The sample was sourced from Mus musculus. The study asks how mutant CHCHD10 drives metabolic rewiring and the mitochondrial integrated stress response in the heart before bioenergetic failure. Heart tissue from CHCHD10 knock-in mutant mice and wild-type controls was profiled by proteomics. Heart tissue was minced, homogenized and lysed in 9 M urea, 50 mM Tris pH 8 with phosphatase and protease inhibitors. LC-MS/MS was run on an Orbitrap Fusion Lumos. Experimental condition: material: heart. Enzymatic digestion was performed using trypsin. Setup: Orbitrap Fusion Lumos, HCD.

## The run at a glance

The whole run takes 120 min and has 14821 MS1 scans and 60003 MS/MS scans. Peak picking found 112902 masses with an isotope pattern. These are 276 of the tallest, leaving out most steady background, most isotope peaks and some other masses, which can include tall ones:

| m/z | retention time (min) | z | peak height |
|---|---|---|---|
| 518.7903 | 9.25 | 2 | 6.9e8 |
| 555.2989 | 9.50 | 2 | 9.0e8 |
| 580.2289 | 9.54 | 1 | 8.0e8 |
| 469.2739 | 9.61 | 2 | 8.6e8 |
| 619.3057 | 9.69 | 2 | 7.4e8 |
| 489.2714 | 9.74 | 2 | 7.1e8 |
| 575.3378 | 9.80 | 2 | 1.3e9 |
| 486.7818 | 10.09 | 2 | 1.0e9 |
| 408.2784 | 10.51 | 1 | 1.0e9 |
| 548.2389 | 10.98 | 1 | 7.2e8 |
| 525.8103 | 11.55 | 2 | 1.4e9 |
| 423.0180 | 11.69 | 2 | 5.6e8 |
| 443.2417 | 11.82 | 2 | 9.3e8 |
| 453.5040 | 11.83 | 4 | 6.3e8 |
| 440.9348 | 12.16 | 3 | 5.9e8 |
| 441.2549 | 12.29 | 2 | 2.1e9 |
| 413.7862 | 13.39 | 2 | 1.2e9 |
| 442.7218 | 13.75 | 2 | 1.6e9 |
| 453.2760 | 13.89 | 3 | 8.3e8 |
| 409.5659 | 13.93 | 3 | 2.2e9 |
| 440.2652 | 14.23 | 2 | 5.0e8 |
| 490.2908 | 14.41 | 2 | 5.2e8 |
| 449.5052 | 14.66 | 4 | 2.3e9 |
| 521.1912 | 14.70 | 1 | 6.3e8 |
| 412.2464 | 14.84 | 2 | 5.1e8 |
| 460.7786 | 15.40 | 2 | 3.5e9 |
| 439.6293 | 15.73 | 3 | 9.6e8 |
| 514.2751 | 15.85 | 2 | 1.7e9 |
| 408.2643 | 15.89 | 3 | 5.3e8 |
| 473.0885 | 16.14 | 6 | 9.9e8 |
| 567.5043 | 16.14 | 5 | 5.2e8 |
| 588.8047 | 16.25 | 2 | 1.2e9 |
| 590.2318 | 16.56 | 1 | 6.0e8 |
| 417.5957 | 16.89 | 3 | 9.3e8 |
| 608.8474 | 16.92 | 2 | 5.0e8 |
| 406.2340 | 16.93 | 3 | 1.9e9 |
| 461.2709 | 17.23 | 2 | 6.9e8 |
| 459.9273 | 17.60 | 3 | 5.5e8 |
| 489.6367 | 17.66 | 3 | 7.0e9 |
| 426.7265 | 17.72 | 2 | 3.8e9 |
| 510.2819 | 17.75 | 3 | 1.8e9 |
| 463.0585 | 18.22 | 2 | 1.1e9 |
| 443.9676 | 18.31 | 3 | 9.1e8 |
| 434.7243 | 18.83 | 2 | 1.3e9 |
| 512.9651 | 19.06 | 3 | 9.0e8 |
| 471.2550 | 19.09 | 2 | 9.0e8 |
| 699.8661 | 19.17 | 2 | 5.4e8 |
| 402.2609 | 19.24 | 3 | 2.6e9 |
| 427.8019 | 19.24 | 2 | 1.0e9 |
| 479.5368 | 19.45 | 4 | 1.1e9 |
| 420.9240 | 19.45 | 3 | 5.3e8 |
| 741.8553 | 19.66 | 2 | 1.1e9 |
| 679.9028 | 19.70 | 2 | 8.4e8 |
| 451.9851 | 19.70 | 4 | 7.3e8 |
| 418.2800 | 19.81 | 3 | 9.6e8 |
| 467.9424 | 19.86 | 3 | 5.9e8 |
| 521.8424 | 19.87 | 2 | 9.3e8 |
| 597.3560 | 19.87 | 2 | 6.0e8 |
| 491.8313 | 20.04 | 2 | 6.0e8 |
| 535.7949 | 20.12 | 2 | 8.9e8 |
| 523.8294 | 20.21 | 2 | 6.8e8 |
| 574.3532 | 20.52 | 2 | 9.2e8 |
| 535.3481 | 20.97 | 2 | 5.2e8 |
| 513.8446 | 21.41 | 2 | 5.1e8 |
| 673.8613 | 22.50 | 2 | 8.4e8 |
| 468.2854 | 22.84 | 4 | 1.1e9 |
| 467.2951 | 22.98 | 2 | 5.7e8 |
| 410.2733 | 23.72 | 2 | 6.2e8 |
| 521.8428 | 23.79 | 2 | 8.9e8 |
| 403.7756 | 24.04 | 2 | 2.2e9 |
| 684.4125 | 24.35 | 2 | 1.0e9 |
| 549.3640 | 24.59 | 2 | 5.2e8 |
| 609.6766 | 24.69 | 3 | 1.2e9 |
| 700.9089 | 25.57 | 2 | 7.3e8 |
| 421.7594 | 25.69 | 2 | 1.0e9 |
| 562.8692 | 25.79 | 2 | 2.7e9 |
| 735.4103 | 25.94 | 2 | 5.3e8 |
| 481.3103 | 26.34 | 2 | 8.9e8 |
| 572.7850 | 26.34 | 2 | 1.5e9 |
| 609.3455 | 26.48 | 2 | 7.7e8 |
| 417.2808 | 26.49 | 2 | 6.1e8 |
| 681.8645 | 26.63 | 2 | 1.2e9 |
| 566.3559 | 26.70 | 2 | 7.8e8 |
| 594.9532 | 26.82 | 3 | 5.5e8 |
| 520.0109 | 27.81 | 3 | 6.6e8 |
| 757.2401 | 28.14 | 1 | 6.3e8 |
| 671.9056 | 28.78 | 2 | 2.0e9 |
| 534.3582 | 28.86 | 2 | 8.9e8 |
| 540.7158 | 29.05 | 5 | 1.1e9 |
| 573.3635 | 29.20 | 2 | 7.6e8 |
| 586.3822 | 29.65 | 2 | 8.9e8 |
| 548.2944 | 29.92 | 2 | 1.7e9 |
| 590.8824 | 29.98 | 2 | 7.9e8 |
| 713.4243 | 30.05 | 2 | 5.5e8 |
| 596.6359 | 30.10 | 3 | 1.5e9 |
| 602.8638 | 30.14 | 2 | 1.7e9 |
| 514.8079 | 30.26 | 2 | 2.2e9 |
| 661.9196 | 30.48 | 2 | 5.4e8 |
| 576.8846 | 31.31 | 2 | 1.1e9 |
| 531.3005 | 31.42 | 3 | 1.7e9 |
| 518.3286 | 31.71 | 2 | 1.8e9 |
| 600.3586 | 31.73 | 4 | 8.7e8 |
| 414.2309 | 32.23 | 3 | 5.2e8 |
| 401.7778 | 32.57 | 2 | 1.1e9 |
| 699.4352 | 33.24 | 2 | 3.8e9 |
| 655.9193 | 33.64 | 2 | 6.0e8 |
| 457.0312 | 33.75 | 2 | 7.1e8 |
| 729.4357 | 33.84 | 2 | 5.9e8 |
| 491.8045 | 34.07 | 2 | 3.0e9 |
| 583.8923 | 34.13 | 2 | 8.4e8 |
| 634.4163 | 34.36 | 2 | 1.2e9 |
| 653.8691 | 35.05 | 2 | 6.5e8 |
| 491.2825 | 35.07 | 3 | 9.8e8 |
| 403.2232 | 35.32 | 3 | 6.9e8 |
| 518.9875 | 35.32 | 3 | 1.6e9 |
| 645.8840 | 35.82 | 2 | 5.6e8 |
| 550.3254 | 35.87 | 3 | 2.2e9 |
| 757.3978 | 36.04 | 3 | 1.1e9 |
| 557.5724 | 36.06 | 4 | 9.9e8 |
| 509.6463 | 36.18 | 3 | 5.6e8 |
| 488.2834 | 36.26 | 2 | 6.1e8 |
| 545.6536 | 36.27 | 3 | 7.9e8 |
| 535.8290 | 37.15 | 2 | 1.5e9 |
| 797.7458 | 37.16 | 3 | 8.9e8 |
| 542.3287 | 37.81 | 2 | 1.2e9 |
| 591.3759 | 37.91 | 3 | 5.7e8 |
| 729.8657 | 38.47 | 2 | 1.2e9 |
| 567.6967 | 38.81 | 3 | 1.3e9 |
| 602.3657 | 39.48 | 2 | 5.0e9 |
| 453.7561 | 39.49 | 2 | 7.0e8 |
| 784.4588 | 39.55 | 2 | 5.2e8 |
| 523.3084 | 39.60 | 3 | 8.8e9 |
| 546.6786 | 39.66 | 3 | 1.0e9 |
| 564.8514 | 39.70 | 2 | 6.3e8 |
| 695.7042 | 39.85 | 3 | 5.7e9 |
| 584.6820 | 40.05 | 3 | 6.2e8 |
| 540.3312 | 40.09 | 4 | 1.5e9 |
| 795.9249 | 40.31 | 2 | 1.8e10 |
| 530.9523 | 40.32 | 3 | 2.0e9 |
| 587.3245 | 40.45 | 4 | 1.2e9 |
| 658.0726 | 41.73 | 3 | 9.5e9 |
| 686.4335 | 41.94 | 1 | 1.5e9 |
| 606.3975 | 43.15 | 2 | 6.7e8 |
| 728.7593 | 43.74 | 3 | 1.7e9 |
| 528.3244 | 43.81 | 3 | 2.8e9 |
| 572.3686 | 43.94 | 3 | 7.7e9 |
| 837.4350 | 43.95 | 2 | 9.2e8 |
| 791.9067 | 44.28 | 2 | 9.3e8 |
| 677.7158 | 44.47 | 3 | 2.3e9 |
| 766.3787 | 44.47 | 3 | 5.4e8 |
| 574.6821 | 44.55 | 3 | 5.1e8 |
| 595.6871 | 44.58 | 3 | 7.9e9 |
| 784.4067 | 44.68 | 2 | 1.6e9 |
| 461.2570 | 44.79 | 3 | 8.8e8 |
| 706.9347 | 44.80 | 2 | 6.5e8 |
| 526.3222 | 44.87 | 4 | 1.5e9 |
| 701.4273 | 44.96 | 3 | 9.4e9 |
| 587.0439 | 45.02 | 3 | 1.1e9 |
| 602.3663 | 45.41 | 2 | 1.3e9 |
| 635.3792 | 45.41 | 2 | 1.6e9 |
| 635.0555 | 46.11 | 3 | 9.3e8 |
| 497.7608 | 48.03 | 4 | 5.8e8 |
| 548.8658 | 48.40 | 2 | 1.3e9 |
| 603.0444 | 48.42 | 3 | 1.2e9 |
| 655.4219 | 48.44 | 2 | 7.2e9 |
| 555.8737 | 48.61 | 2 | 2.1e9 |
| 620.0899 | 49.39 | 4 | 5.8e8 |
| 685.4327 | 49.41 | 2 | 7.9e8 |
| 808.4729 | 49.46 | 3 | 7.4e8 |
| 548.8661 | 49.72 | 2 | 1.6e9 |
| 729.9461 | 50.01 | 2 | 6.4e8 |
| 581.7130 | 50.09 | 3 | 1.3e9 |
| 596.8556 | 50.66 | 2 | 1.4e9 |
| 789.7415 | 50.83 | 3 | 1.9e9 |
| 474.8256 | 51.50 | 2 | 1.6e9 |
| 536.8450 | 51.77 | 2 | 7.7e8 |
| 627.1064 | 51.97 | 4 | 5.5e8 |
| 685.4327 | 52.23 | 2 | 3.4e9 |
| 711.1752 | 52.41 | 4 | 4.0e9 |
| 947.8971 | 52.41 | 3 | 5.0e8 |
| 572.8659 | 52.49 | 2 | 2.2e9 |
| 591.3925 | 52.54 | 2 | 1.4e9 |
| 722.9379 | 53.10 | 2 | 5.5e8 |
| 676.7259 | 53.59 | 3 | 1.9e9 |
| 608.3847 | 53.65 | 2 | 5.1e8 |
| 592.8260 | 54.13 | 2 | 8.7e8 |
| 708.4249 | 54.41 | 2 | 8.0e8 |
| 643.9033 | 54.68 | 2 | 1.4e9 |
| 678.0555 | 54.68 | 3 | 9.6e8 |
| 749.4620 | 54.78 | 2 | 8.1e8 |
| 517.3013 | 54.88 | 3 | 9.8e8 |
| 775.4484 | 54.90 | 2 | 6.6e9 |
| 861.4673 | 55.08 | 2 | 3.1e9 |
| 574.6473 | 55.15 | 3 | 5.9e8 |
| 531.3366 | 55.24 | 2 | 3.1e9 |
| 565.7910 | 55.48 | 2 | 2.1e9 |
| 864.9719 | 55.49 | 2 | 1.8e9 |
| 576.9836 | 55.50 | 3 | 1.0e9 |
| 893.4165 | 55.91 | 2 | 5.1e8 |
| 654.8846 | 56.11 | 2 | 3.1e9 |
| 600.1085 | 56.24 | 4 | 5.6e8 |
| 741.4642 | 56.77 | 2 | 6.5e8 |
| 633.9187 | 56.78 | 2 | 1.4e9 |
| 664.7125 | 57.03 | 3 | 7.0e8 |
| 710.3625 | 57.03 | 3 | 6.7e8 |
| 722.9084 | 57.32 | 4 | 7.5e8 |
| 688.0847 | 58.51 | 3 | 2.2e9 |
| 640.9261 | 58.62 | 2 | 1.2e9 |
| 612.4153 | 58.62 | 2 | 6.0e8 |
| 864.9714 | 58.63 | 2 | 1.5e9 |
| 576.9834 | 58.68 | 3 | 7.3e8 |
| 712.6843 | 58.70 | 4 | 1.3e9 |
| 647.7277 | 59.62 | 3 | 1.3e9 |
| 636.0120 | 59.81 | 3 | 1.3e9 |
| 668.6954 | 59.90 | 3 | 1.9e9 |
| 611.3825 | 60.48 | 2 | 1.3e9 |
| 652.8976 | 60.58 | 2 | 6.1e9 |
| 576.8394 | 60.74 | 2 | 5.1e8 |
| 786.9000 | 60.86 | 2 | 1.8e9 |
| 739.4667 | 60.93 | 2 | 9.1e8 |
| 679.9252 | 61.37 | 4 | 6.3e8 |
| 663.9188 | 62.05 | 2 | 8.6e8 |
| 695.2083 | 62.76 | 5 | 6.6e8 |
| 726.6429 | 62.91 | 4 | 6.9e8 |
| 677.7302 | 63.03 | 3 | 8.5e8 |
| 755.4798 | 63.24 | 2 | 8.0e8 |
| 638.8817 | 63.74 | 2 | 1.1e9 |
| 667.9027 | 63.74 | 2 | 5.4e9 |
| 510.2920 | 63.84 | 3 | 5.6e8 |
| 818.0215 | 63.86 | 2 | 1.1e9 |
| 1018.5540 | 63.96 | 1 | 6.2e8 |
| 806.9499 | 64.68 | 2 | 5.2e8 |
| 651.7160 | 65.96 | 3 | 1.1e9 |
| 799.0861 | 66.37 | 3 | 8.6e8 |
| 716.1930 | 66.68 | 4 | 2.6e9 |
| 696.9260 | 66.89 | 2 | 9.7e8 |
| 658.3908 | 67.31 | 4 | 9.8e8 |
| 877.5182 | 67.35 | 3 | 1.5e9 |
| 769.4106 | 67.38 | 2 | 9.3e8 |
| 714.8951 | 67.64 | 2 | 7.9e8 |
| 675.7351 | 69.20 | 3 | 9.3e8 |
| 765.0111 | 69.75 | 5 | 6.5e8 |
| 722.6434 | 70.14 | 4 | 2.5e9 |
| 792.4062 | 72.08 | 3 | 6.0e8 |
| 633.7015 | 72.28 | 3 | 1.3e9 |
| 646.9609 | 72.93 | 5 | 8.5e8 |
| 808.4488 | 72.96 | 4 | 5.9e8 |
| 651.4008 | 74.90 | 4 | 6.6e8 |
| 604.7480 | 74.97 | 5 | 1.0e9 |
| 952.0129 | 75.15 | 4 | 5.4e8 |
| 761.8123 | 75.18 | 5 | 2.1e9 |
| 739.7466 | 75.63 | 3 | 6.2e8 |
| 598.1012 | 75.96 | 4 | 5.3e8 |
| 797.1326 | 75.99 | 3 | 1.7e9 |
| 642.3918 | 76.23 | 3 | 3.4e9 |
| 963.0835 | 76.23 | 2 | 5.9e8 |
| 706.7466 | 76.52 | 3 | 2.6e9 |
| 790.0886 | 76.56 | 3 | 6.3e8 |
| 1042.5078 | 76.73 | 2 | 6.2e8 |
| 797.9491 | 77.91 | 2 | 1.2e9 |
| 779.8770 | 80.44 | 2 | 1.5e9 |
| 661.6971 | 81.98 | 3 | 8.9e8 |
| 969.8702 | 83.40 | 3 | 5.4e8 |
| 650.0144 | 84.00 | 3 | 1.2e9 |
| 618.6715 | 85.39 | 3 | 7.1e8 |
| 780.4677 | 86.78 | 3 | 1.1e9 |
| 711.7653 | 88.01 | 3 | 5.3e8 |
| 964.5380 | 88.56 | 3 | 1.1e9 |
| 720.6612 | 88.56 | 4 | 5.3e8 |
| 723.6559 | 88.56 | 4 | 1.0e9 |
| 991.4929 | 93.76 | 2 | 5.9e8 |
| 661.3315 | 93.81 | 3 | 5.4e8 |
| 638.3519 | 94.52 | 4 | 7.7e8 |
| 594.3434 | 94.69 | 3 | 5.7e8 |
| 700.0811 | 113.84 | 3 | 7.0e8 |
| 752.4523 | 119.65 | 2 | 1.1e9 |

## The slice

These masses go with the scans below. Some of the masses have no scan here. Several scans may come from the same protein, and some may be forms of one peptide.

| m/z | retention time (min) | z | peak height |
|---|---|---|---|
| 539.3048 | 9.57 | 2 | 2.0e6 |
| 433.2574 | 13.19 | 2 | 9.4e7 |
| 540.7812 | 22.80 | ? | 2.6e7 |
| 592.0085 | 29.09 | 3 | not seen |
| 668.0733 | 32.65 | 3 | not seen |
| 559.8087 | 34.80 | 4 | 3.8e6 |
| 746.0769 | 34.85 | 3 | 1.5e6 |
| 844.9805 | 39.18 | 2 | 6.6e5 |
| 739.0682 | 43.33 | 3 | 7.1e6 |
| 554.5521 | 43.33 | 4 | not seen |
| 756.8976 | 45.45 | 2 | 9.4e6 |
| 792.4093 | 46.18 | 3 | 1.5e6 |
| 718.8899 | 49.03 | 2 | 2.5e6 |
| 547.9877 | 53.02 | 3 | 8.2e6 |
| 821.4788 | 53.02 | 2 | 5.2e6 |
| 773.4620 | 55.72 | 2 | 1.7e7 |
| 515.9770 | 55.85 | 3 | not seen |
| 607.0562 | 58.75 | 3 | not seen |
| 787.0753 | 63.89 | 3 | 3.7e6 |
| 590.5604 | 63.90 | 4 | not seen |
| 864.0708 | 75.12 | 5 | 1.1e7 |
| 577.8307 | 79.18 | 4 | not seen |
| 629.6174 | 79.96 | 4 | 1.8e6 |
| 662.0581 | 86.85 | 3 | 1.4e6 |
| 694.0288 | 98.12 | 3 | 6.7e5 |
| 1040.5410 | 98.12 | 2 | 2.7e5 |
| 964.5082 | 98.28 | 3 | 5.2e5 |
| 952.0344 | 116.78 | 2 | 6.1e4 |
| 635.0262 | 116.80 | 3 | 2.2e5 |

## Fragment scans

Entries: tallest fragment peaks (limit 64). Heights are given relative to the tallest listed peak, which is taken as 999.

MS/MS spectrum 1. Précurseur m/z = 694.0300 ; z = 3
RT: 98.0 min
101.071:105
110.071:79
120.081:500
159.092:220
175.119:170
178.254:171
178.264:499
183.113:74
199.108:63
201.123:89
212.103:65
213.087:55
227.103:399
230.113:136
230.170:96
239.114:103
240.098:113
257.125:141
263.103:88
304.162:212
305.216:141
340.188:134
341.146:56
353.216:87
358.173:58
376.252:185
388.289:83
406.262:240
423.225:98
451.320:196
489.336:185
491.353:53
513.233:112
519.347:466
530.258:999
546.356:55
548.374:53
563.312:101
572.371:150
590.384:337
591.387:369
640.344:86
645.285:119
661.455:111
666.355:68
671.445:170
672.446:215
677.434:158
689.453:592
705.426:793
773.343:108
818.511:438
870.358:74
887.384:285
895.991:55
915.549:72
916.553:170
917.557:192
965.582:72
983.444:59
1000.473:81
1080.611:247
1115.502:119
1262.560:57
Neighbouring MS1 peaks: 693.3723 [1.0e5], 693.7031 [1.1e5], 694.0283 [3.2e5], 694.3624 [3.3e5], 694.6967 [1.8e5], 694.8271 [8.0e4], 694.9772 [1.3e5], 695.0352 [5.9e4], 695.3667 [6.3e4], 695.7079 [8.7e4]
Candidate sequences: {"(+304.21)-TLWLFDINQDPEER": "99%"}
Ions assigned: 101.071 [immonium Q], 120.081 [immonium F], 159.092 [immonium W], 175.119 [y1+], 199.108 [internal-PE-CO], 213.087 [internal-DP], 227.103 [internal-PE], 263.103 [internal-FD], 304.162 [y2+], 305.216 [cleaved tag], 341.146 [internal-QDP], 406.262 [b1+], 491.353 [a2+], 513.233 [y4-NH3+], 519.347 [b2+], 530.258 [y4+], 645.285 [y5+], 677.434 [a3+], 705.426 [b3+], 773.343 [y6+], 818.511 [b4+], 870.358 [y7-NH3+], 887.384 [y7+], 965.582 [b5+], 983.444 [y8-NH3+], 1000.473 [y8+], 1080.611 [b6+], 1115.502 [y9+], 1262.560 [y10+]

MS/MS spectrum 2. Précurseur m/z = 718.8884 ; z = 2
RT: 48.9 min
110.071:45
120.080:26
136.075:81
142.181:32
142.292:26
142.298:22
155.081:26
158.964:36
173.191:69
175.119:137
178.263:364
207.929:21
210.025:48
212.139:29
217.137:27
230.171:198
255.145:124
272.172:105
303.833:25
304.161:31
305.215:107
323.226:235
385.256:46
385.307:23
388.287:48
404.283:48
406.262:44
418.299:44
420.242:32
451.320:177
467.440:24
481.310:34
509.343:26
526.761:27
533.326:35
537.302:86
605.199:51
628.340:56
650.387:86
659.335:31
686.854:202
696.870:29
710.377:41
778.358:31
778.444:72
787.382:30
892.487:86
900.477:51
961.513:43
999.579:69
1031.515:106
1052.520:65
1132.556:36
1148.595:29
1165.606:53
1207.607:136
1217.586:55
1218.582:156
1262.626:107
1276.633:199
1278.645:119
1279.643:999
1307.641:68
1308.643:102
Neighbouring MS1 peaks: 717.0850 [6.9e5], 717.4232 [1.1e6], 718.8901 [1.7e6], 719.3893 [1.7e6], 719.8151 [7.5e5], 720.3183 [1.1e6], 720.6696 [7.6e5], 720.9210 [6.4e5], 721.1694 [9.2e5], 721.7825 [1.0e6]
Candidate sequences: {"(+304.21)-TMLQNC(+57.02)LPR": "99%"}
Ions assigned: 175.119 [y1+], 255.145 [y2-NH3+], 272.172 [y2+], 305.215 [cleaved tag], 385.256 [y3+], 406.262 [b1+], 537.302 [b2+], 650.387 [b3+], 659.335 [y5+], 710.377 [precursor-NH3++], 778.444 [b4+], 787.382 [y6+], 892.487 [b5+], 900.477 [y7+], 1031.515 [y8+], 1052.520 [b6+], 1165.606 [b7+]

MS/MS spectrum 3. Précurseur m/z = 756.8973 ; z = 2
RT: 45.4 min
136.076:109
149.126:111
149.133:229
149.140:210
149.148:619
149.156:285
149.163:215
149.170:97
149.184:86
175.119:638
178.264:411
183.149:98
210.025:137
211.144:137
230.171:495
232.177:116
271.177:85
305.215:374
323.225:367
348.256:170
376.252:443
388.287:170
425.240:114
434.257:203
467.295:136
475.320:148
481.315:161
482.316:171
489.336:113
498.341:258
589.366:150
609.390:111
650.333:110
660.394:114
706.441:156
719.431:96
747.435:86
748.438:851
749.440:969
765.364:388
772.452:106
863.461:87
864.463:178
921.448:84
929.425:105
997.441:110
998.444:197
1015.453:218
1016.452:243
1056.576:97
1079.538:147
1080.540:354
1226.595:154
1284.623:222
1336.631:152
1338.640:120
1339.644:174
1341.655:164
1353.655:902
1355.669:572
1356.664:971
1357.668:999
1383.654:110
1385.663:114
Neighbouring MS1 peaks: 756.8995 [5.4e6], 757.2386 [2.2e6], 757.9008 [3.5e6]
Candidate sequences: {"(+304.21)-ESEDYSPLIR": "99%"}
Ions assigned: 136.076 [immonium Y], 175.119 [y1+], 271.177 [y2-NH3+], 305.215 [cleaved tag], 434.257 [b1+], 481.315 [y4-NH3+], 498.341 [y4+], 650.333 [b3+], 748.438 [y6+], 765.364 [b4+], 863.461 [y7+], 997.441 [b6-H2O+], 1015.453 [b6+], 1016.452 [b6+ 13C], 1079.538 [y9+]

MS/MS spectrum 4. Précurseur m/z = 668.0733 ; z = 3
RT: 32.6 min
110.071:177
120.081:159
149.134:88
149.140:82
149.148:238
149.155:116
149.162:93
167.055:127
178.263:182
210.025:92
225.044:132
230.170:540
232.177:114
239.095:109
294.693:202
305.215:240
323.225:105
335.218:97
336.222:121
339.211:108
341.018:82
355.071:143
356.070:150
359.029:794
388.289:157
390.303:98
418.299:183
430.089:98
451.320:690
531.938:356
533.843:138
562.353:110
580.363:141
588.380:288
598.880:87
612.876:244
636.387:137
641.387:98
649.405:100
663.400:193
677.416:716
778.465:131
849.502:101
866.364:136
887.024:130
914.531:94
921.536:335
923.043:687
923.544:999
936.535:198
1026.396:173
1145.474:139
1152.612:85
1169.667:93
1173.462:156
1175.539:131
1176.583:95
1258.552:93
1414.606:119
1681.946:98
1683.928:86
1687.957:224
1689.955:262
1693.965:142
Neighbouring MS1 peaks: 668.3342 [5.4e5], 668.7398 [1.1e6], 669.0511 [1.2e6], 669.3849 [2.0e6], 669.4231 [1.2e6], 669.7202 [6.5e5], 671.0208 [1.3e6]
Candidate sequences: {"(+304.21)-LK(+304.21)SEGTTPEK(+304.21)": "99%"}
Ions assigned: 305.215 [cleaved tag], 339.211 [y3++], 390.303 [a1+], 418.299 [b1+], 451.320 [y1+], 533.843 [b4++], 562.353 [b5++], 580.363 [y2+], 612.876 [b6++], 663.400 [b7++], 677.416 [y3+], 778.465 [y4+], 936.535 [y6+], 1152.612 [y8+]

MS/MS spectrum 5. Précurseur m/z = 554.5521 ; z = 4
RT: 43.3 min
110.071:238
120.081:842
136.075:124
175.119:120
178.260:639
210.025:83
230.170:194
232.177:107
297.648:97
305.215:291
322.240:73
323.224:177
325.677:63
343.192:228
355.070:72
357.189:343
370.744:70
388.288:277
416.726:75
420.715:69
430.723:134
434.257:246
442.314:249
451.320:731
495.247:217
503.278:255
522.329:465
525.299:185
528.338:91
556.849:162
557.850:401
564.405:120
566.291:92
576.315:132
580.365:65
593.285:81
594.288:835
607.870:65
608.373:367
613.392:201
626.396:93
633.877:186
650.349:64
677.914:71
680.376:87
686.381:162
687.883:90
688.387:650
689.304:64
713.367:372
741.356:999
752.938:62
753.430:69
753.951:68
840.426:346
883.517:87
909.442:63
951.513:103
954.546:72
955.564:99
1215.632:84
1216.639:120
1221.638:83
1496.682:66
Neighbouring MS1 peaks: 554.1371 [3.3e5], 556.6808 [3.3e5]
Candidate sequences: {"(+304.21)-EC(+57.02)FVC(+57.02)TAC(+57.02)K(+304.21)K(+304.21)": "99%"}
Ions assigned: 120.081 [immonium F], 305.215 [cleaved tag], 434.257 [b1+], 442.314 [y2++], 451.320 [y1+], 522.329 [y3++], 557.850 [y4++], 566.291 [a2+], 594.288 [b2+], 608.373 [y5++], 688.387 [y6++], 713.367 [a3+], 741.356 [b3+], 840.426 [b4+]

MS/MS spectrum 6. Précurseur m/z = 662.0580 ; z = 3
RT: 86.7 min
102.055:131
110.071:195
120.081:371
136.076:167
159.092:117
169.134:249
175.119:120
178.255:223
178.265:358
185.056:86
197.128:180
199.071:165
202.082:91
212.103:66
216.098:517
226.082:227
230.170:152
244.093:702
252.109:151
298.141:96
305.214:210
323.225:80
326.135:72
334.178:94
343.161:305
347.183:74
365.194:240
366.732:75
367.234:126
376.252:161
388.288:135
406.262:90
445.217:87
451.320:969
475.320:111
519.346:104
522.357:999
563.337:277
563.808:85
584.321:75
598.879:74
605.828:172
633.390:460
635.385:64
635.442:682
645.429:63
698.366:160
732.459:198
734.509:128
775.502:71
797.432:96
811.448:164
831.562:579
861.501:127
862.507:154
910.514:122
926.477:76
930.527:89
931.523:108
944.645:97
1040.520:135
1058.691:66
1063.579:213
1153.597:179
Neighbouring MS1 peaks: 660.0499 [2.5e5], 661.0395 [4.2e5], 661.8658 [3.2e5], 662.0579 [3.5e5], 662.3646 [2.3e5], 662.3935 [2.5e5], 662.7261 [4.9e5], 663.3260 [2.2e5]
Candidate sequences: {"NEVSFVIHNLPVLAK(+304.21)": "99%"}
Ions assigned: 102.055 [immonium E], 110.071 [immonium H], 120.081 [immonium F], 169.134 [internal-PV-CO], 197.128 [internal-PV], 216.098 [a2+], 226.082 [b2-H2O+], 244.093 [b2+], 252.109 [internal-HN], 305.214 [cleaved tag], 326.135 [b3-NH3+], 334.178 [internal-VSF], 343.161 [b3+], 365.194 [internal-IHN], 451.320 [y1+], 522.357 [y2+], 635.442 [y3+], 734.509 [y4+], 831.562 [y5+], 926.477 [b8+], 944.645 [y6+], 1040.520 [b9+], 1058.691 [y7+], 1153.597 [b10+]

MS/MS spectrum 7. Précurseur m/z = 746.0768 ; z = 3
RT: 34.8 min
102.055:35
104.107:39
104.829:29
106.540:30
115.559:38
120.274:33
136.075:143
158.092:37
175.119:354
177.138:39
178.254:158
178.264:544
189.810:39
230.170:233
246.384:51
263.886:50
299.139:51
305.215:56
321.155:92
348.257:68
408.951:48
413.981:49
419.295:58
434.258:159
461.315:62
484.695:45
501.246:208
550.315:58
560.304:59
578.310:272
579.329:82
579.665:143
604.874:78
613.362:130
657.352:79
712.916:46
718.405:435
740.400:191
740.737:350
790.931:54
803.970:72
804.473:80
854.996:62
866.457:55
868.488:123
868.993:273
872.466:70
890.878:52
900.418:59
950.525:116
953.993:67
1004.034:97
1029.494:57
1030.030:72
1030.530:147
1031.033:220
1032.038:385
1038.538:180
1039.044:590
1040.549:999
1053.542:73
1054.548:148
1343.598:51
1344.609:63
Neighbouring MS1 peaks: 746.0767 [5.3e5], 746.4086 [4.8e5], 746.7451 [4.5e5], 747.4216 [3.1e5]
Candidate sequences: {"(+304.21)-RK(+304.21)WEQAGAAEYYR": "99%"}
Ions assigned: 102.055 [immonium E], 136.075 [immonium Y], 158.092 [y1-NH3+], 175.119 [y1+], 305.215 [cleaved tag], 321.155 [y2-NH3+], 461.315 [b1+], 501.246 [y3+], 604.874 [b4++], 740.400 [precursor-NH3+++], 740.737 [precursor-NH3+++ 13C], 803.970 [b9++], 804.473 [b9++ 13C], 868.488 [b10++], 900.418 [y8+], 1343.598 [y11+], 1344.609 [y11+ 13C]

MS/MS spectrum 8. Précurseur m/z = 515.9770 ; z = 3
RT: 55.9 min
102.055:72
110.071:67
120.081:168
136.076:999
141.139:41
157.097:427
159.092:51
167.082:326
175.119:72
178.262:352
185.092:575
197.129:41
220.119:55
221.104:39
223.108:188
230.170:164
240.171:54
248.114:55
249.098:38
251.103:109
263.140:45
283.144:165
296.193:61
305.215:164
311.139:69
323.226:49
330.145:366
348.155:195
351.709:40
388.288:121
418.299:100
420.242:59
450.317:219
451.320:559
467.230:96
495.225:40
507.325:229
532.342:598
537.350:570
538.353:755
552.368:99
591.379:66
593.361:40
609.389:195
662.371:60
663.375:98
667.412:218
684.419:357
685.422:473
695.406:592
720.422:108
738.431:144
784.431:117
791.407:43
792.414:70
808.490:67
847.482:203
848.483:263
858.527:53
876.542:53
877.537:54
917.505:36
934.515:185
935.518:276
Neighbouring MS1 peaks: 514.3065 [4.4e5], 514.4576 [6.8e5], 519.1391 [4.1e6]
Candidate sequences: {"(+304.21)-LNYIEGTK(+304.21)": "99%"}
Ions assigned: 102.055 [immonium E], 136.076 [immonium Y], 296.193 [y3-H2O++], 305.215 [cleaved tag], 418.299 [b1+], 451.320 [y1+], 532.342 [b2+], 552.368 [y2+], 591.379 [y3-H2O+], 609.389 [y3+], 667.412 [a3+], 695.406 [b3+], 720.422 [y4-H2O+], 738.431 [y4+], 808.490 [b4+]

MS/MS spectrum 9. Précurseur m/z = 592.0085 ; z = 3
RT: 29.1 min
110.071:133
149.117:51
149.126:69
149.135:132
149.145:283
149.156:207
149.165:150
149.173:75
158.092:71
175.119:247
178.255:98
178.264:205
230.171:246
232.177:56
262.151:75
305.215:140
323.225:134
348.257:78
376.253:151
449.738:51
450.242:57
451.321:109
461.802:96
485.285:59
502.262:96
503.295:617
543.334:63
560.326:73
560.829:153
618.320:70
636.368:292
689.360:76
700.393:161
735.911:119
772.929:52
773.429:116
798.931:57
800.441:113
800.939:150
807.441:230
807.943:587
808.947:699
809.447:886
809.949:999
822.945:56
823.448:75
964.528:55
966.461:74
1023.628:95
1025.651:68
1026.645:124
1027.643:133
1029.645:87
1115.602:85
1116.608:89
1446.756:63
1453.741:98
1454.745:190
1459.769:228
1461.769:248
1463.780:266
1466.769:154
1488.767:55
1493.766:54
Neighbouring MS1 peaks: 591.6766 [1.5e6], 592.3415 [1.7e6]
Candidate sequences: {"(+304.21)-AK(+304.21)NYADQISR": "99%"}
Ions assigned: 158.092 [y1-NH3+], 175.119 [y1+], 262.151 [y2+], 305.215 [cleaved tag], 348.257 [a1+], 376.253 [b1+], 461.802 [b3++], 485.285 [y4-H2O+], 503.295 [y4+], 543.334 [b4++], 618.320 [y5+], 636.368 [b6++], 689.360 [y6+], 700.393 [b7++], 966.461 [y8+]

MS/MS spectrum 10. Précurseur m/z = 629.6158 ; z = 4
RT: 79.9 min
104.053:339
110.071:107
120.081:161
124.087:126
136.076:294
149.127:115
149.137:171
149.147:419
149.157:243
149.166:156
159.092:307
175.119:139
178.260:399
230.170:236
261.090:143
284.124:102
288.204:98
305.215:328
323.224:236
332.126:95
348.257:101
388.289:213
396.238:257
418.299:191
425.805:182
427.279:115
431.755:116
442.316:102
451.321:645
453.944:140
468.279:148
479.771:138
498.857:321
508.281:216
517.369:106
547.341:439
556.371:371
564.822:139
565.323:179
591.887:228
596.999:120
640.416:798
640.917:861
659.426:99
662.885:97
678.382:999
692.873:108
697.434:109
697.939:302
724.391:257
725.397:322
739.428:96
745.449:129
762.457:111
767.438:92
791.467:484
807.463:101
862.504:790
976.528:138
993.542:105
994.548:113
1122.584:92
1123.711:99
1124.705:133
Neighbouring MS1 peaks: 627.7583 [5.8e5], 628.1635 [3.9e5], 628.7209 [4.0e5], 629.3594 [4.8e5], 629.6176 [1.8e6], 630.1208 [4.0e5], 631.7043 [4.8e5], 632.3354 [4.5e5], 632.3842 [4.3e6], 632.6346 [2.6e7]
Candidate sequences: {"(+304.21)-LEMIAMENPADLK(+304.21)K(+304.21)": "99%"}
Ions assigned: 104.053 [immonium M], 261.090 [internal-EM], 284.124 [internal-PAD], 305.215 [cleaved tag], 332.126 [internal-AME], 418.299 [b1+], 427.279 [y6+++], 442.316 [y2++], 451.321 [y1+], 498.857 [y3++], 547.341 [b2+], 556.371 [y4++], 591.887 [y5++], 640.416 [y6++], 640.917 [y6++ 13C], 678.382 [b3+], 697.434 [y7++], 791.467 [b4+], 862.504 [b5+], 993.542 [b6+], 994.548 [b6+ 13C], 1122.584 [b7+]

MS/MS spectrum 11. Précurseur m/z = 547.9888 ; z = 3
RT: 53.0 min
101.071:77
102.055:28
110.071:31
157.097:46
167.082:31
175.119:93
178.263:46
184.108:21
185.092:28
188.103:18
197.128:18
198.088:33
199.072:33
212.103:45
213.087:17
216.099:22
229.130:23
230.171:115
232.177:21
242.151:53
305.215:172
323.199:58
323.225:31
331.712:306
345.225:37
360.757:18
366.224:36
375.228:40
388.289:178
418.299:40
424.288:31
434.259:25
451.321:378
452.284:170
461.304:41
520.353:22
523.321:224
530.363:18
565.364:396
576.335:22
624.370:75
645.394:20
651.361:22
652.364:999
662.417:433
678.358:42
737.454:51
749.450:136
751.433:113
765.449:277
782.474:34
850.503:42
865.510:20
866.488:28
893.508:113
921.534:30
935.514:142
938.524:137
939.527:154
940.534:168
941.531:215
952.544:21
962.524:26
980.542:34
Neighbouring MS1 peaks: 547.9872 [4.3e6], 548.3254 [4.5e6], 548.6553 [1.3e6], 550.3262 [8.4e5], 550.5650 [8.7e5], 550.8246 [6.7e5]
Candidate sequences: {"(+304.21)-FAELQSPNK(+304.21)": "99%"}
Ions assigned: 101.071 [immonium Q], 102.055 [immonium E], 157.097 [internal-SP-CO], 167.082 [internal-SP-H2O], 184.108 [internal-PN-CO], 185.092 [internal-SP], 188.103 [internal-QS-CO], 198.088 [internal-QS-H2O], 212.103 [internal-PN], 216.099 [internal-QS], 242.151 [internal-LQ], 305.215 [cleaved tag], 323.199 [y3-NH3++], 331.712 [y3++], 366.224 [y4-H2O++], 375.228 [y4++], 424.288 [a1+], 451.321 [y1+], 452.284 [b1+], 523.321 [b2+], 565.364 [y2+], 624.370 [a3+], 645.394 [y3-NH3+], 652.364 [b3+], 662.417 [y3+], 737.454 [a4+], 749.450 [y4+], 765.449 [b4+], 865.510 [a5+], 893.508 [b5+], 952.544 [a6+], 962.524 [b6-H2O+], 980.542 [b6+]

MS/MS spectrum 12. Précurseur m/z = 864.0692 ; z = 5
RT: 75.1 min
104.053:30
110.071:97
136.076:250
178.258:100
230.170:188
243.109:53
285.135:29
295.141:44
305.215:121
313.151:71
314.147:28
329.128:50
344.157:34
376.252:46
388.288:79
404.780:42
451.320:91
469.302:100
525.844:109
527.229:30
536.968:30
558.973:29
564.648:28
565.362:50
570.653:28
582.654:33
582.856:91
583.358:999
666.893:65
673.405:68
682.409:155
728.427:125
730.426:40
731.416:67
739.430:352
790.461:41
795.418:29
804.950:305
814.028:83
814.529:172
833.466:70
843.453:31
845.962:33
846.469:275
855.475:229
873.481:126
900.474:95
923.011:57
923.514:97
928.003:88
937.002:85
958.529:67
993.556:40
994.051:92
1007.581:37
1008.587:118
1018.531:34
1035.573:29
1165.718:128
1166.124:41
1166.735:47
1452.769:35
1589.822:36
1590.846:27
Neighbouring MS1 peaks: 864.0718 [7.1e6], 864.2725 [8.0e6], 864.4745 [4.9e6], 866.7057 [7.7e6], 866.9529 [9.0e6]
Candidate sequences: {"(+304.21)-AK(+304.21)ELDPTNMTYITNQAAVHFEK(+304.21)GDYNK(+304.21) selected as M+1": "90%"}
Ions assigned: 104.053 [immonium M], 110.071 [immonium H], 136.076 [immonium Y], 243.109 [internal-NQ], 285.135 [internal-HF], 295.141 [internal-PTN-H2O], 305.215 [cleaved tag], 313.151 [internal-PTN], 314.147 [internal-NQA], 344.157 [internal-TNQ], 376.252 [b1+], 404.780 [b2++], 451.320 [y1+], 469.302 [b3++], 525.844 [b4++], 536.968 [y8+++], 565.362 [y2+], 582.654 [y9+++], 583.358 [b5++], 666.893 [y6++], 673.405 [b7-H2O++], 682.409 [b7++], 728.427 [y3+], 730.426 [b8-H2O++], 731.416 [y7++], 739.430 [b8++], 790.461 [internal-K(+304.21)ELD], 804.950 [b9++], 843.453 [y4+], 846.469 [b10-H2O++], 855.475 [b10++], 873.481 [y9++], 900.474 [y5+], 923.011 [y10++], 923.514 [y10++ 13C], 928.003 [b11-H2O++], 937.002 [b11++], 958.529 [y11++], 993.556 [b12++], 994.051 [y12++], 1018.531 [y21+++], 1165.718 [b5+]

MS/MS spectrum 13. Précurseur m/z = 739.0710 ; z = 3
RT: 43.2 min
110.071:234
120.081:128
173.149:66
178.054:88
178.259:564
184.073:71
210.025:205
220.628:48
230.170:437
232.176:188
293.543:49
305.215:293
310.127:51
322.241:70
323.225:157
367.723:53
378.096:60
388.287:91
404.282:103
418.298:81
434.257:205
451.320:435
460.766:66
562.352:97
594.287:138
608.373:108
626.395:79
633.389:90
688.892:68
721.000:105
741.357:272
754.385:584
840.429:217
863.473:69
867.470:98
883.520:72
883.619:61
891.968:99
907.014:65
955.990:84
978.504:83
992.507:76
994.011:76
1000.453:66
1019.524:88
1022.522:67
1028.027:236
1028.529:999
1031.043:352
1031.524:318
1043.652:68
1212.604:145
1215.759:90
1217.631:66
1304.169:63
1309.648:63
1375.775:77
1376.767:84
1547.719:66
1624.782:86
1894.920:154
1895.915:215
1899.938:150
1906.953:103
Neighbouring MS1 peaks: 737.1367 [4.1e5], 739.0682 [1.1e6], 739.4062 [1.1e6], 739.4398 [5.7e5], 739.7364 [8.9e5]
The same neutral mass as scan 5, at another charge and at about the same time. Shared peaks include that scan's b1+, b2+, b3+, b4+, y1+ and y5++.
Candidate sequences: {"(+304.21)-EC(+57.02)FVC(+57.02)TAC(+57.02)K(+304.21)K(+304.21)": "99%"}
Ions assigned: 120.081 [immonium F], 305.215 [cleaved tag], 434.257 [b1+], 451.320 [y1+], 594.287 [b2+], 608.373 [y5++], 741.357 [b3+], 840.429 [b4+], 883.619 [y2+], 1000.453 [b5+], 1043.652 [y3+], 1375.775 [y6+], 1376.767 [y6+ 13C]

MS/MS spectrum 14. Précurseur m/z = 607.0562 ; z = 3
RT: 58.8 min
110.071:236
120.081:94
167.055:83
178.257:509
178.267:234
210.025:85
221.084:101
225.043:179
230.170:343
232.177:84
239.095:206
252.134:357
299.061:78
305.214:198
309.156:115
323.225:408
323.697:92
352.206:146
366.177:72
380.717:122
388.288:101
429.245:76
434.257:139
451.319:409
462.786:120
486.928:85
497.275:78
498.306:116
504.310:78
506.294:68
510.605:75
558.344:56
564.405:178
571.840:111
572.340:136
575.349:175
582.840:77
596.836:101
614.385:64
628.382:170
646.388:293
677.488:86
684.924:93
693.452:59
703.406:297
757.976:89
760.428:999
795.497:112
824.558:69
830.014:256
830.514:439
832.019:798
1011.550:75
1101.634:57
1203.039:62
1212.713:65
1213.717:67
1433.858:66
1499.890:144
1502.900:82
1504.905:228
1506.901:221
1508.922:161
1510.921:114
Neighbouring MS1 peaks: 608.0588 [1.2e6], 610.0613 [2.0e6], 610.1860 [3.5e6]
Candidate sequences: {"(+304.21)-EK(+304.21)EFLLK(+304.21)": "90%"}
Ions assigned: 120.081 [immonium F], 305.214 [cleaved tag], 434.257 [b1+], 451.319 [y1+], 498.306 [b3++], 564.405 [y2+], 571.840 [b4++], 572.340 [b4++ 13C], 628.382 [b5++], 677.488 [y3+], 684.924 [b6++], 693.452 [y6++], 824.558 [y4+]

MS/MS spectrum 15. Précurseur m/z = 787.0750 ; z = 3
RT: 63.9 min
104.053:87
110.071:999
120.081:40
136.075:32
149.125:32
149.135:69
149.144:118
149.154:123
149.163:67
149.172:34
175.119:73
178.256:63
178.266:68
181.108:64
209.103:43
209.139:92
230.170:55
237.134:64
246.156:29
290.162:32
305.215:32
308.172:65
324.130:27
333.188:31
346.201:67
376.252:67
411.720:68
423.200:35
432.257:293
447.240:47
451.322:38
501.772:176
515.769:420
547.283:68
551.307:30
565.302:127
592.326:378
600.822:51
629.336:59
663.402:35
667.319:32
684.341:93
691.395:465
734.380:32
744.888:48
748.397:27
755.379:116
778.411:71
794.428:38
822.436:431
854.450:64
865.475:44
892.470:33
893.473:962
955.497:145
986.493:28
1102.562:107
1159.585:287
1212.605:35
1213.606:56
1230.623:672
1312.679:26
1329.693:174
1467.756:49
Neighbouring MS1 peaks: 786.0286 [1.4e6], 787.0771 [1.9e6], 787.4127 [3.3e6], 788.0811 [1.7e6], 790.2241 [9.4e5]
Candidate sequences: {"(+304.21)-ATDVMAHVAGFTVAHDVSAR": "99%"}
Ions assigned: 104.053 [immonium M], 110.071 [immonium H], 120.081 [immonium F], 175.119 [y1+], 181.108 [internal-AH-CO], 209.103 [internal-AH], 209.139 [internal-HV-CO], 237.134 [internal-HV], 246.156 [y2+], 305.215 [cleaved tag], 308.172 [internal-AHV], 324.130 [internal-AHD], 333.188 [y3+], 376.252 [b1+], 423.200 [internal-VAHD], 432.257 [y4+], 515.769 [b7++], 547.283 [y5+], 565.302 [b8++], 592.326 [b3+], 600.822 [b9++], 629.336 [b10++], 663.402 [a4+], 667.319 [y6-NH3+], 684.341 [y6+], 691.395 [b4+], 755.379 [y7+], 822.436 [b5+], 854.450 [y8+], 865.475 [a6+], 893.473 [b6+], 955.497 [y9+], 1102.562 [y10+], 1159.585 [y11+], 1212.605 [y12-H2O+], 1213.606 [y12-NH3+], 1230.623 [y12+], 1329.693 [y13+]

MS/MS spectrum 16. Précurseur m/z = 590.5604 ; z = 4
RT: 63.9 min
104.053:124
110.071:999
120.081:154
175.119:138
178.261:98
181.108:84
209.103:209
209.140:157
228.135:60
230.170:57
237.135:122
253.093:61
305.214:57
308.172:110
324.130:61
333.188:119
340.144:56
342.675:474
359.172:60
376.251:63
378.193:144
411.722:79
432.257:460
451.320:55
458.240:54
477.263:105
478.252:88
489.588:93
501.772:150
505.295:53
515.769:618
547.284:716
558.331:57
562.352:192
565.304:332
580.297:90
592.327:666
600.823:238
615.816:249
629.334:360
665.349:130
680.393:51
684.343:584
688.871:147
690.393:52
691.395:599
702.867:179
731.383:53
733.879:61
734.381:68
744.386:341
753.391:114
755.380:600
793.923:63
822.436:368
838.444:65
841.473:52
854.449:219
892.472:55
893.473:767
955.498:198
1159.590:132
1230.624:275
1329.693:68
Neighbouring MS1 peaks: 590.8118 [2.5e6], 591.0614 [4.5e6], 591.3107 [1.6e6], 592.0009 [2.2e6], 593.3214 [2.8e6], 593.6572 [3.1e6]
The same neutral mass as scan 15, at another charge and at about the same time. Shared peaks include scan 15's y5+, y6+, y7+, y8+, y9+, y11+, y12+ and y13+.
Candidate sequences: {"(+304.21)-ATDVMAHVAGFTVAHDVSAR": "99%"}
Ions assigned: 104.053 [immonium M], 110.071 [immonium H], 120.081 [immonium F], 175.119 [y1+], 181.108 [internal-AH-CO], 209.103 [internal-AH], 209.140 [internal-HV-CO], 228.135 [internal-VAG], 237.135 [internal-HV], 253.093 [internal-HD], 305.214 [cleaved tag], 308.172 [internal-AHV], 324.130 [internal-AHD], 333.188 [y3+], 340.144 [internal-MAH], 342.675 [y6++], 376.251 [b1+], 378.193 [y7++], 432.257 [y4+], 478.252 [y9++], 489.588 [y14+++], 515.769 [b7++], 547.284 [y5+], 565.304 [b8++], 580.297 [y11++], 592.327 [b3+], 600.823 [b9++], 615.816 [y12++], 629.334 [b10++], 665.349 [y13++], 684.343 [y6+], 691.395 [b4+], 702.867 [b11++], 733.879 [y14++], 734.381 [y14++ 13C], 744.386 [b12-H2O++], 753.391 [b12++], 755.380 [y7+], 793.923 [b13-H2O++], 822.436 [b5+], 838.444 [b14++], 854.449 [y8+], 893.473 [b6+], 955.498 [y9+], 1159.590 [y11+], 1230.624 [y12+], 1329.693 [y13+]

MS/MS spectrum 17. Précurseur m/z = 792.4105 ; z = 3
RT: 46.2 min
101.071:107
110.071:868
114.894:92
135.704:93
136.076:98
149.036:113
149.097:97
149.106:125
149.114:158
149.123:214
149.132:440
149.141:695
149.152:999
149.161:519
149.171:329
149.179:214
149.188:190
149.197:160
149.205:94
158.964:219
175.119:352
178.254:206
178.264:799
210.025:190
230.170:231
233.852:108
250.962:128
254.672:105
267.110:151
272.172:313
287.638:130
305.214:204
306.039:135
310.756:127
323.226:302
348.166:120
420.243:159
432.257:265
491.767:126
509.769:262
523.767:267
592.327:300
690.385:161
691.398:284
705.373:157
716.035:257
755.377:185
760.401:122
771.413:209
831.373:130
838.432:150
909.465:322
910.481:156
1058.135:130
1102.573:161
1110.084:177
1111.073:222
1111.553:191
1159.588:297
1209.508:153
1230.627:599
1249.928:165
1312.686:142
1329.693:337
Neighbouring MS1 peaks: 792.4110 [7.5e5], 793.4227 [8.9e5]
Against scan 16, the neutral mass is about 16.00 Da heavier. The peaks in common include that scan's b3+, b4+, y1+, y4+, y7+, y11+, y12+ and y13+. Shifted by that mass, divided by the ion's charge: scan 16's b5+ to 838.432, b6+ to 909.465, b7++ to 523.767.
Candidate sequences: {"(+304.21)-ATDVM(+15.99)AHVAGFTVAHDVSAR": "99%"}
Ions assigned: 110.071 [immonium H], 175.119 [y1+], 305.214 [cleaved tag], 432.257 [y4+], 523.767 [b7++], 592.327 [b3+], 691.398 [b4+], 755.377 [y7+], 838.432 [b5+], 909.465 [b6+], 1102.573 [y10+], 1159.588 [y11+], 1230.627 [y12+], 1329.693 [y13+]

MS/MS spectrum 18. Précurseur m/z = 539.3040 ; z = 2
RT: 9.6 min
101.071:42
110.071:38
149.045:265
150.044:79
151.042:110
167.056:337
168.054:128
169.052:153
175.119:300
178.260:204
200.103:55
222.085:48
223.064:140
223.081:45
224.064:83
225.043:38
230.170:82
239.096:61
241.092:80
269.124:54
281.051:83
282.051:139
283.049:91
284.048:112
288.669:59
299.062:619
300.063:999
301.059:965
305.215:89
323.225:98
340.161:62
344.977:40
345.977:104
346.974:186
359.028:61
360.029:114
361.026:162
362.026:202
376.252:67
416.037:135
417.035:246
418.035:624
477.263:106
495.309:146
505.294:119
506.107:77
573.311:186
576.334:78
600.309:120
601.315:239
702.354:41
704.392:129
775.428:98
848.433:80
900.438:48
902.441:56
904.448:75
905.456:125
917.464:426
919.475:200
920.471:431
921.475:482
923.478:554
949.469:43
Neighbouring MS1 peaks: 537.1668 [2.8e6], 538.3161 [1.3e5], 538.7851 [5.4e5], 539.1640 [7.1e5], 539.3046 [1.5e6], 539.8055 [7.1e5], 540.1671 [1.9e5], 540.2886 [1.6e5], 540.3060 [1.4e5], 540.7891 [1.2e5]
Candidate sequences: {"(+304.21)-AEAQAQR": "90%"}
Ions assigned: 101.071 [immonium Q], 175.119 [y1+], 305.215 [cleaved tag], 376.252 [b1+], 505.294 [b2+], 573.311 [y5+], 576.334 [b3+], 702.354 [y6+], 704.392 [b4+], 775.428 [b5+]

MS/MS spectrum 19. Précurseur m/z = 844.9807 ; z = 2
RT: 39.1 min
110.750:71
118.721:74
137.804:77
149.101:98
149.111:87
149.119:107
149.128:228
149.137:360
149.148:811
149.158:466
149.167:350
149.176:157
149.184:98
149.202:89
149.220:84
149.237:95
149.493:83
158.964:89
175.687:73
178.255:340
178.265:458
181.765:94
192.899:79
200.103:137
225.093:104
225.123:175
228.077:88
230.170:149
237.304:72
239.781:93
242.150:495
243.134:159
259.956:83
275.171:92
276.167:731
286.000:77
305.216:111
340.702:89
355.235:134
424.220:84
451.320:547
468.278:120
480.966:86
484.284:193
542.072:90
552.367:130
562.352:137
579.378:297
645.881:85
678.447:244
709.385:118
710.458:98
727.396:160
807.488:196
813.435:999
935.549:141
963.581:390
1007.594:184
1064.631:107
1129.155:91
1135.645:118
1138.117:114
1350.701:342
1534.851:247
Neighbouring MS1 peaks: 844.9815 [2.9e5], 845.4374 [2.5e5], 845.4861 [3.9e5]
Candidate sequences: {"LQLEAQAQEVQK(+304.21)": "99%"}
Ions assigned: 225.123 [b2-NH3+], 242.150 [b2+], 305.216 [cleaved tag], 355.235 [b3+], 451.320 [y1+], 562.352 [y2-NH3+], 579.378 [y2+], 678.447 [y3+], 807.488 [y4+], 935.549 [y5+]

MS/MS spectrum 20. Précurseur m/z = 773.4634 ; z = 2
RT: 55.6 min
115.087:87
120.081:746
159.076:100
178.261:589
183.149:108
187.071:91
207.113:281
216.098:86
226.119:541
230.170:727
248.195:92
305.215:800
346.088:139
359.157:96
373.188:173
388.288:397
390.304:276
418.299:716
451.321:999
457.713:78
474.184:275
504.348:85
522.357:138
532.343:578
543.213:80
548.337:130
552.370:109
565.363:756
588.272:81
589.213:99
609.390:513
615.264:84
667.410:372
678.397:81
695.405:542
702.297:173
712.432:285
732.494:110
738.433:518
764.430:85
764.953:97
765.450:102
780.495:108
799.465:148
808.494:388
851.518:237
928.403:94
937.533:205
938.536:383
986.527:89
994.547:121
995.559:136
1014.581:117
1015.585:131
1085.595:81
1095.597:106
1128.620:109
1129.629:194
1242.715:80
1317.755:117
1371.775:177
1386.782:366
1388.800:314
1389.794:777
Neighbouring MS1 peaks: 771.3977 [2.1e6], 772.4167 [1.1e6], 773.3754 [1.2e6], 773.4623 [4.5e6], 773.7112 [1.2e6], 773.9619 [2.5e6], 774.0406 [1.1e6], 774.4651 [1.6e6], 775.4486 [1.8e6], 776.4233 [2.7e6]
Same neutral mass as scan 8, at another charge and at about the same time. Shared peaks include that scan's b1+, b2+, b3+, b4+, y1+, y2+, y3+ and y4+.
Candidate sequences: {"(+304.21)-LNYIEGTK(+304.21)": "99%"}
Ions assigned: 305.215 [cleaved tag], 390.304 [a1+], 418.299 [b1+], 451.321 [y1+], 504.348 [a2+], 532.343 [b2+], 552.370 [y2+], 609.390 [y3+], 667.410 [a3+], 695.405 [b3+], 738.433 [y4+], 764.953 [precursor-NH3++], 765.450 [precursor-NH3++ 13C], 780.495 [a4+], 808.494 [b4+], 851.518 [y5+], 937.533 [b5+], 994.547 [b6+], 995.559 [b6+ 13C], 1014.581 [y6+], 1015.585 [y6+ 13C], 1095.597 [b7+], 1128.620 [y7+]

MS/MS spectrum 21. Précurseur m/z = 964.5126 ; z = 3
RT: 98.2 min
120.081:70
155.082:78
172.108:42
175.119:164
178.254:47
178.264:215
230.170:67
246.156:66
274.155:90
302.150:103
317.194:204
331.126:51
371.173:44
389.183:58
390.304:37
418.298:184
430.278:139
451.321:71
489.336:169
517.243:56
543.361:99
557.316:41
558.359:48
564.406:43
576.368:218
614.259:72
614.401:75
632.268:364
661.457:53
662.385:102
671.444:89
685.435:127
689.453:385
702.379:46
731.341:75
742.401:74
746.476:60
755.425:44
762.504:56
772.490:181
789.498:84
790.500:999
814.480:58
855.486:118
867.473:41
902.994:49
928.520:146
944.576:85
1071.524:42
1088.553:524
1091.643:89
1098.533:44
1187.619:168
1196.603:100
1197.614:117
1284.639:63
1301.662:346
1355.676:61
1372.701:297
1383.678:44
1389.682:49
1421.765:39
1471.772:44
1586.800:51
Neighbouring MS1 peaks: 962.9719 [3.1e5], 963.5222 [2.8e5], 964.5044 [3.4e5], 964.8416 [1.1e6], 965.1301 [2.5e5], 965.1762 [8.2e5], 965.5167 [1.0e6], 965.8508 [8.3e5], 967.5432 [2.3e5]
Candidate sequences: {"(+304.21)-ESC(+57.02)K(+304.21)PIWWPEDIPWANVR": "90%"}
Ions assigned: 175.119 [y1+], 557.316 [b4++], 662.385 [b6++], 742.401 [y6+], 755.425 [b7++], 855.486 [y7+], 1196.603 [y10+], 1197.614 [y10+ 13C]
Likely interfering peptide: (+304.21)-LASLTPGFSGADVANVC(+57.02)NEAALIAAR [z=3] - 246.156 [y2+], 317.194 [y3+], 430.278 [y4+], 489.336 [b2+], 543.361 [y5+], 576.368 [b3+], 614.401 [y6+], 685.435 [y7+], 689.453 [b4+], 790.500 [b5+], 814.480 [y8+], 928.520 [y9+], 944.576 [b7+], 1088.553 [y10+], 1091.643 [b8+], 1187.619 [y11+], 1301.662 [y12+], 1372.701 [y13+], 1421.765 [b12+], 1471.772 [y14+], 1586.800 [y15+]

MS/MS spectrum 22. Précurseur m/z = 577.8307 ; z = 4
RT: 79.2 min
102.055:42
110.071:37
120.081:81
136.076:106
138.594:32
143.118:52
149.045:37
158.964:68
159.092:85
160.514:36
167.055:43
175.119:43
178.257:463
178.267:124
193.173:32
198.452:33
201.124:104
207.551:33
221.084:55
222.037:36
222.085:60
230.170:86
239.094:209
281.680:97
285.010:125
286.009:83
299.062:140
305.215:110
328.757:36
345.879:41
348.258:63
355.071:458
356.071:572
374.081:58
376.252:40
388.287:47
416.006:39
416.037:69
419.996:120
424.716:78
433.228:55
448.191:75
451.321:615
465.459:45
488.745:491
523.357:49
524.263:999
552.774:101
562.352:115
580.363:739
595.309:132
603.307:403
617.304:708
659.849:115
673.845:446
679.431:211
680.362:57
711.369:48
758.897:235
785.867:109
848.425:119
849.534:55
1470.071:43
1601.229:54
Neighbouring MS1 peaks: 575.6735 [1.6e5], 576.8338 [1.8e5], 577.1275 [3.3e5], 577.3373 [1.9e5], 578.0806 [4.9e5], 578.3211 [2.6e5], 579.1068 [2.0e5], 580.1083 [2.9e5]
Candidate sequences: {"(+304.21)-YGEGHQAWIIGIVEK(+304.21)": "99%"}
Ions assigned: 102.055 [immonium E], 110.071 [immonium H], 136.076 [immonium Y], 159.092 [immonium W], 281.680 [y2-H2O++], 305.215 [cleaved tag], 424.716 [b5++], 451.321 [y1+], 488.745 [b6++], 524.263 [b7++], 562.352 [y2-H2O+], 580.363 [y2+], 617.304 [b8++], 673.845 [b9++], 679.431 [y3+], 711.369 [b4+], 758.897 [b11++], 848.425 [b5+], 849.534 [y5+]

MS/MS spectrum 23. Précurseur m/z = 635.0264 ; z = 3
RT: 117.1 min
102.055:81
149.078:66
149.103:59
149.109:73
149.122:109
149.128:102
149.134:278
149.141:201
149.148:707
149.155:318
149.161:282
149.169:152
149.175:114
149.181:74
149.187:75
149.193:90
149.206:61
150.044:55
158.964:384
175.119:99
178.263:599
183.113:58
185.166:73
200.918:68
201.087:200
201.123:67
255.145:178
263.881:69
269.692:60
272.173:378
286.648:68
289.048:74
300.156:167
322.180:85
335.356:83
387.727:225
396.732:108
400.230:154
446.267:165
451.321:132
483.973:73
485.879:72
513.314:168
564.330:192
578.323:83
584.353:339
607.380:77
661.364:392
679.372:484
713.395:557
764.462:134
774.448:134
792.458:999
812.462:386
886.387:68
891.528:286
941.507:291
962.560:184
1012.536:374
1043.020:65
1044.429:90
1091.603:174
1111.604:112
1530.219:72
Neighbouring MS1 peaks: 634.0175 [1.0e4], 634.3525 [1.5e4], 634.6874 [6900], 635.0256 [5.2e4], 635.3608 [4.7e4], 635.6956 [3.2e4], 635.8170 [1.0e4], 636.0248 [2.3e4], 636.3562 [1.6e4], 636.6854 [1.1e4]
Candidate sequences: {"(+304.21)-WSTLVAEVEALQPR": "99%"}
Ions assigned: 102.055 [immonium E], 175.119 [y1+], 201.087 [internal-AE], 255.145 [y2-NH3+], 272.173 [y2+], 300.156 [internal-VAE], 400.230 [y3+], 513.314 [y4+], 578.323 [b2+], 584.353 [y5+], 661.364 [b3-H2O+], 679.372 [b3+], 713.395 [y6+], 764.462 [a4+], 774.448 [b4-H2O+], 792.458 [b4+], 812.462 [y7+], 891.528 [b5+], 941.507 [y8+], 962.560 [b6+], 1012.536 [y9+], 1091.603 [b7+], 1111.604 [y10+]

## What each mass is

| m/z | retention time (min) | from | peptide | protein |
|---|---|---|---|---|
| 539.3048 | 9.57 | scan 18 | (+304.21)-AEAQAQR | Mrps26 |
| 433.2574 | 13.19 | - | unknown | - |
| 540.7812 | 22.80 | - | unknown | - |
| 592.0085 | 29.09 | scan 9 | (+304.21)-AK(+304.21)NYADQISR | Spag9 (or a close relative) |
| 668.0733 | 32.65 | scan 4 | (+304.21)-LK(+304.21)SEGTTPEK(+304.21) | Mybbp1a |
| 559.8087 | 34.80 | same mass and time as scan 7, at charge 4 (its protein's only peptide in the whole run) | (+304.21)-RK(+304.21)WEQAGAAEYYR | H2-L (or a close relative) (rests on one peptide) |
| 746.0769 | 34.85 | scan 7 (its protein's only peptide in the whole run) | (+304.21)-RK(+304.21)WEQAGAAEYYR | H2-L (or a close relative) (rests on one peptide) |
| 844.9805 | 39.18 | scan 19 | LQLEAQAQEVQK(+304.21) | Mrps26 |
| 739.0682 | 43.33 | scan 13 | (+304.21)-EC(+57.02)FVC(+57.02)TAC(+57.02)K(+304.21)K(+304.21) | Fhl2 |
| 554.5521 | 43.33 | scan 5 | (+304.21)-EC(+57.02)FVC(+57.02)TAC(+57.02)K(+304.21)K(+304.21) | Fhl2 |
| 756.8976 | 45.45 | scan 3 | (+304.21)-ESEDYSPLIR | Ube3a |
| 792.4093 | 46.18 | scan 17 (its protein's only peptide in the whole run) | (+304.21)-ATDVM(+15.99)AHVAGFTVAHDVSAR | Fahd2a (rests on one peptide) |
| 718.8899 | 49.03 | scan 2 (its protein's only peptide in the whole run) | (+304.21)-TMLQNC(+57.02)LPR | Hacl1 (rests on one peptide) |
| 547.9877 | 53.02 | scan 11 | (+304.21)-FAELQSPNK(+304.21) | Cndp2 |
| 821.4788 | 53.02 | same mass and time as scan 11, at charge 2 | (+304.21)-FAELQSPNK(+304.21) | Cndp2 |
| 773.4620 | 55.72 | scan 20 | (+304.21)-LNYIEGTK(+304.21) | Cndp2 |
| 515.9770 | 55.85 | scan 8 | (+304.21)-LNYIEGTK(+304.21) | Cndp2 |
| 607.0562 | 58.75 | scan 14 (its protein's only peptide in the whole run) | (+304.21)-EK(+304.21)EFLLK(+304.21) | Txlna (rests on one peptide) |
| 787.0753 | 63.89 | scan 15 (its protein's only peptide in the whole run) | (+304.21)-ATDVMAHVAGFTVAHDVSAR | Fahd2a (rests on one peptide) |
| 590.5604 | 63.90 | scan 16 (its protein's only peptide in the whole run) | (+304.21)-ATDVMAHVAGFTVAHDVSAR | Fahd2a (rests on one peptide) |
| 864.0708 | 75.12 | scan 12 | (+304.21)-AK(+304.21)ELDPTNMTYITNQAAVHFEK(+304.21)GDYNK(+304.21) selected as M+1 | Stip1 |
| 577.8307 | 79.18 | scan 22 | (+304.21)-YGEGHQAWIIGIVEK(+304.21) | Sephs1 |
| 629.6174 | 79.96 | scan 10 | (+304.21)-LEMIAMENPADLK(+304.21)K(+304.21) | Ube3a |
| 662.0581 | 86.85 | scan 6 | NEVSFVIHNLPVLAK(+304.21) | Sephs1 |
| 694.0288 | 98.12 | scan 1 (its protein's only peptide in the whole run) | (+304.21)-TLWLFDINQDPEER | Arsb (rests on one peptide) |
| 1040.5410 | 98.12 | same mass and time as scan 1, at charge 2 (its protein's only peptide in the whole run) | (+304.21)-TLWLFDINQDPEER | Arsb (rests on one peptide) |
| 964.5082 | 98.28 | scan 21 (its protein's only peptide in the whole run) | (+304.21)-ESC(+57.02)K(+304.21)PIWWPEDIPWANVR | Nrf1 (rests on one peptide) |
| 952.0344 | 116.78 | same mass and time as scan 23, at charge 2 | (+304.21)-WSTLVAEVEALQPR | Utrn |
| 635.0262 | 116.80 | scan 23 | (+304.21)-WSTLVAEVEALQPR | Utrn |

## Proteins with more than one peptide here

- Scans 3 and 10: 2 peptides of Ubiquitin-protein ligase E3A (Ube3a, O08759). These scans cover residues 137-146 and 535-548 of its 870 residues.
- Scans 6 and 22: 2 peptides of Selenide, water dikinase 1 (Sephs1, Q8BH69). These scans cover residues 284-298 and 345-359 of its 392 residues.
- Scans 8, 11 and 20: 2 peptides of Cytosolic non-specific dipeptidase (Cndp2, Q9D1A2). These scans cover residues 365-373 and 454-461 of its 475 residues.
- Scans 18 and 19: 2 peptides of Small ribosomal subunit protein mS26 (Mrps26, Q80ZS3). These scans cover residues 124-142 of its 200 residues.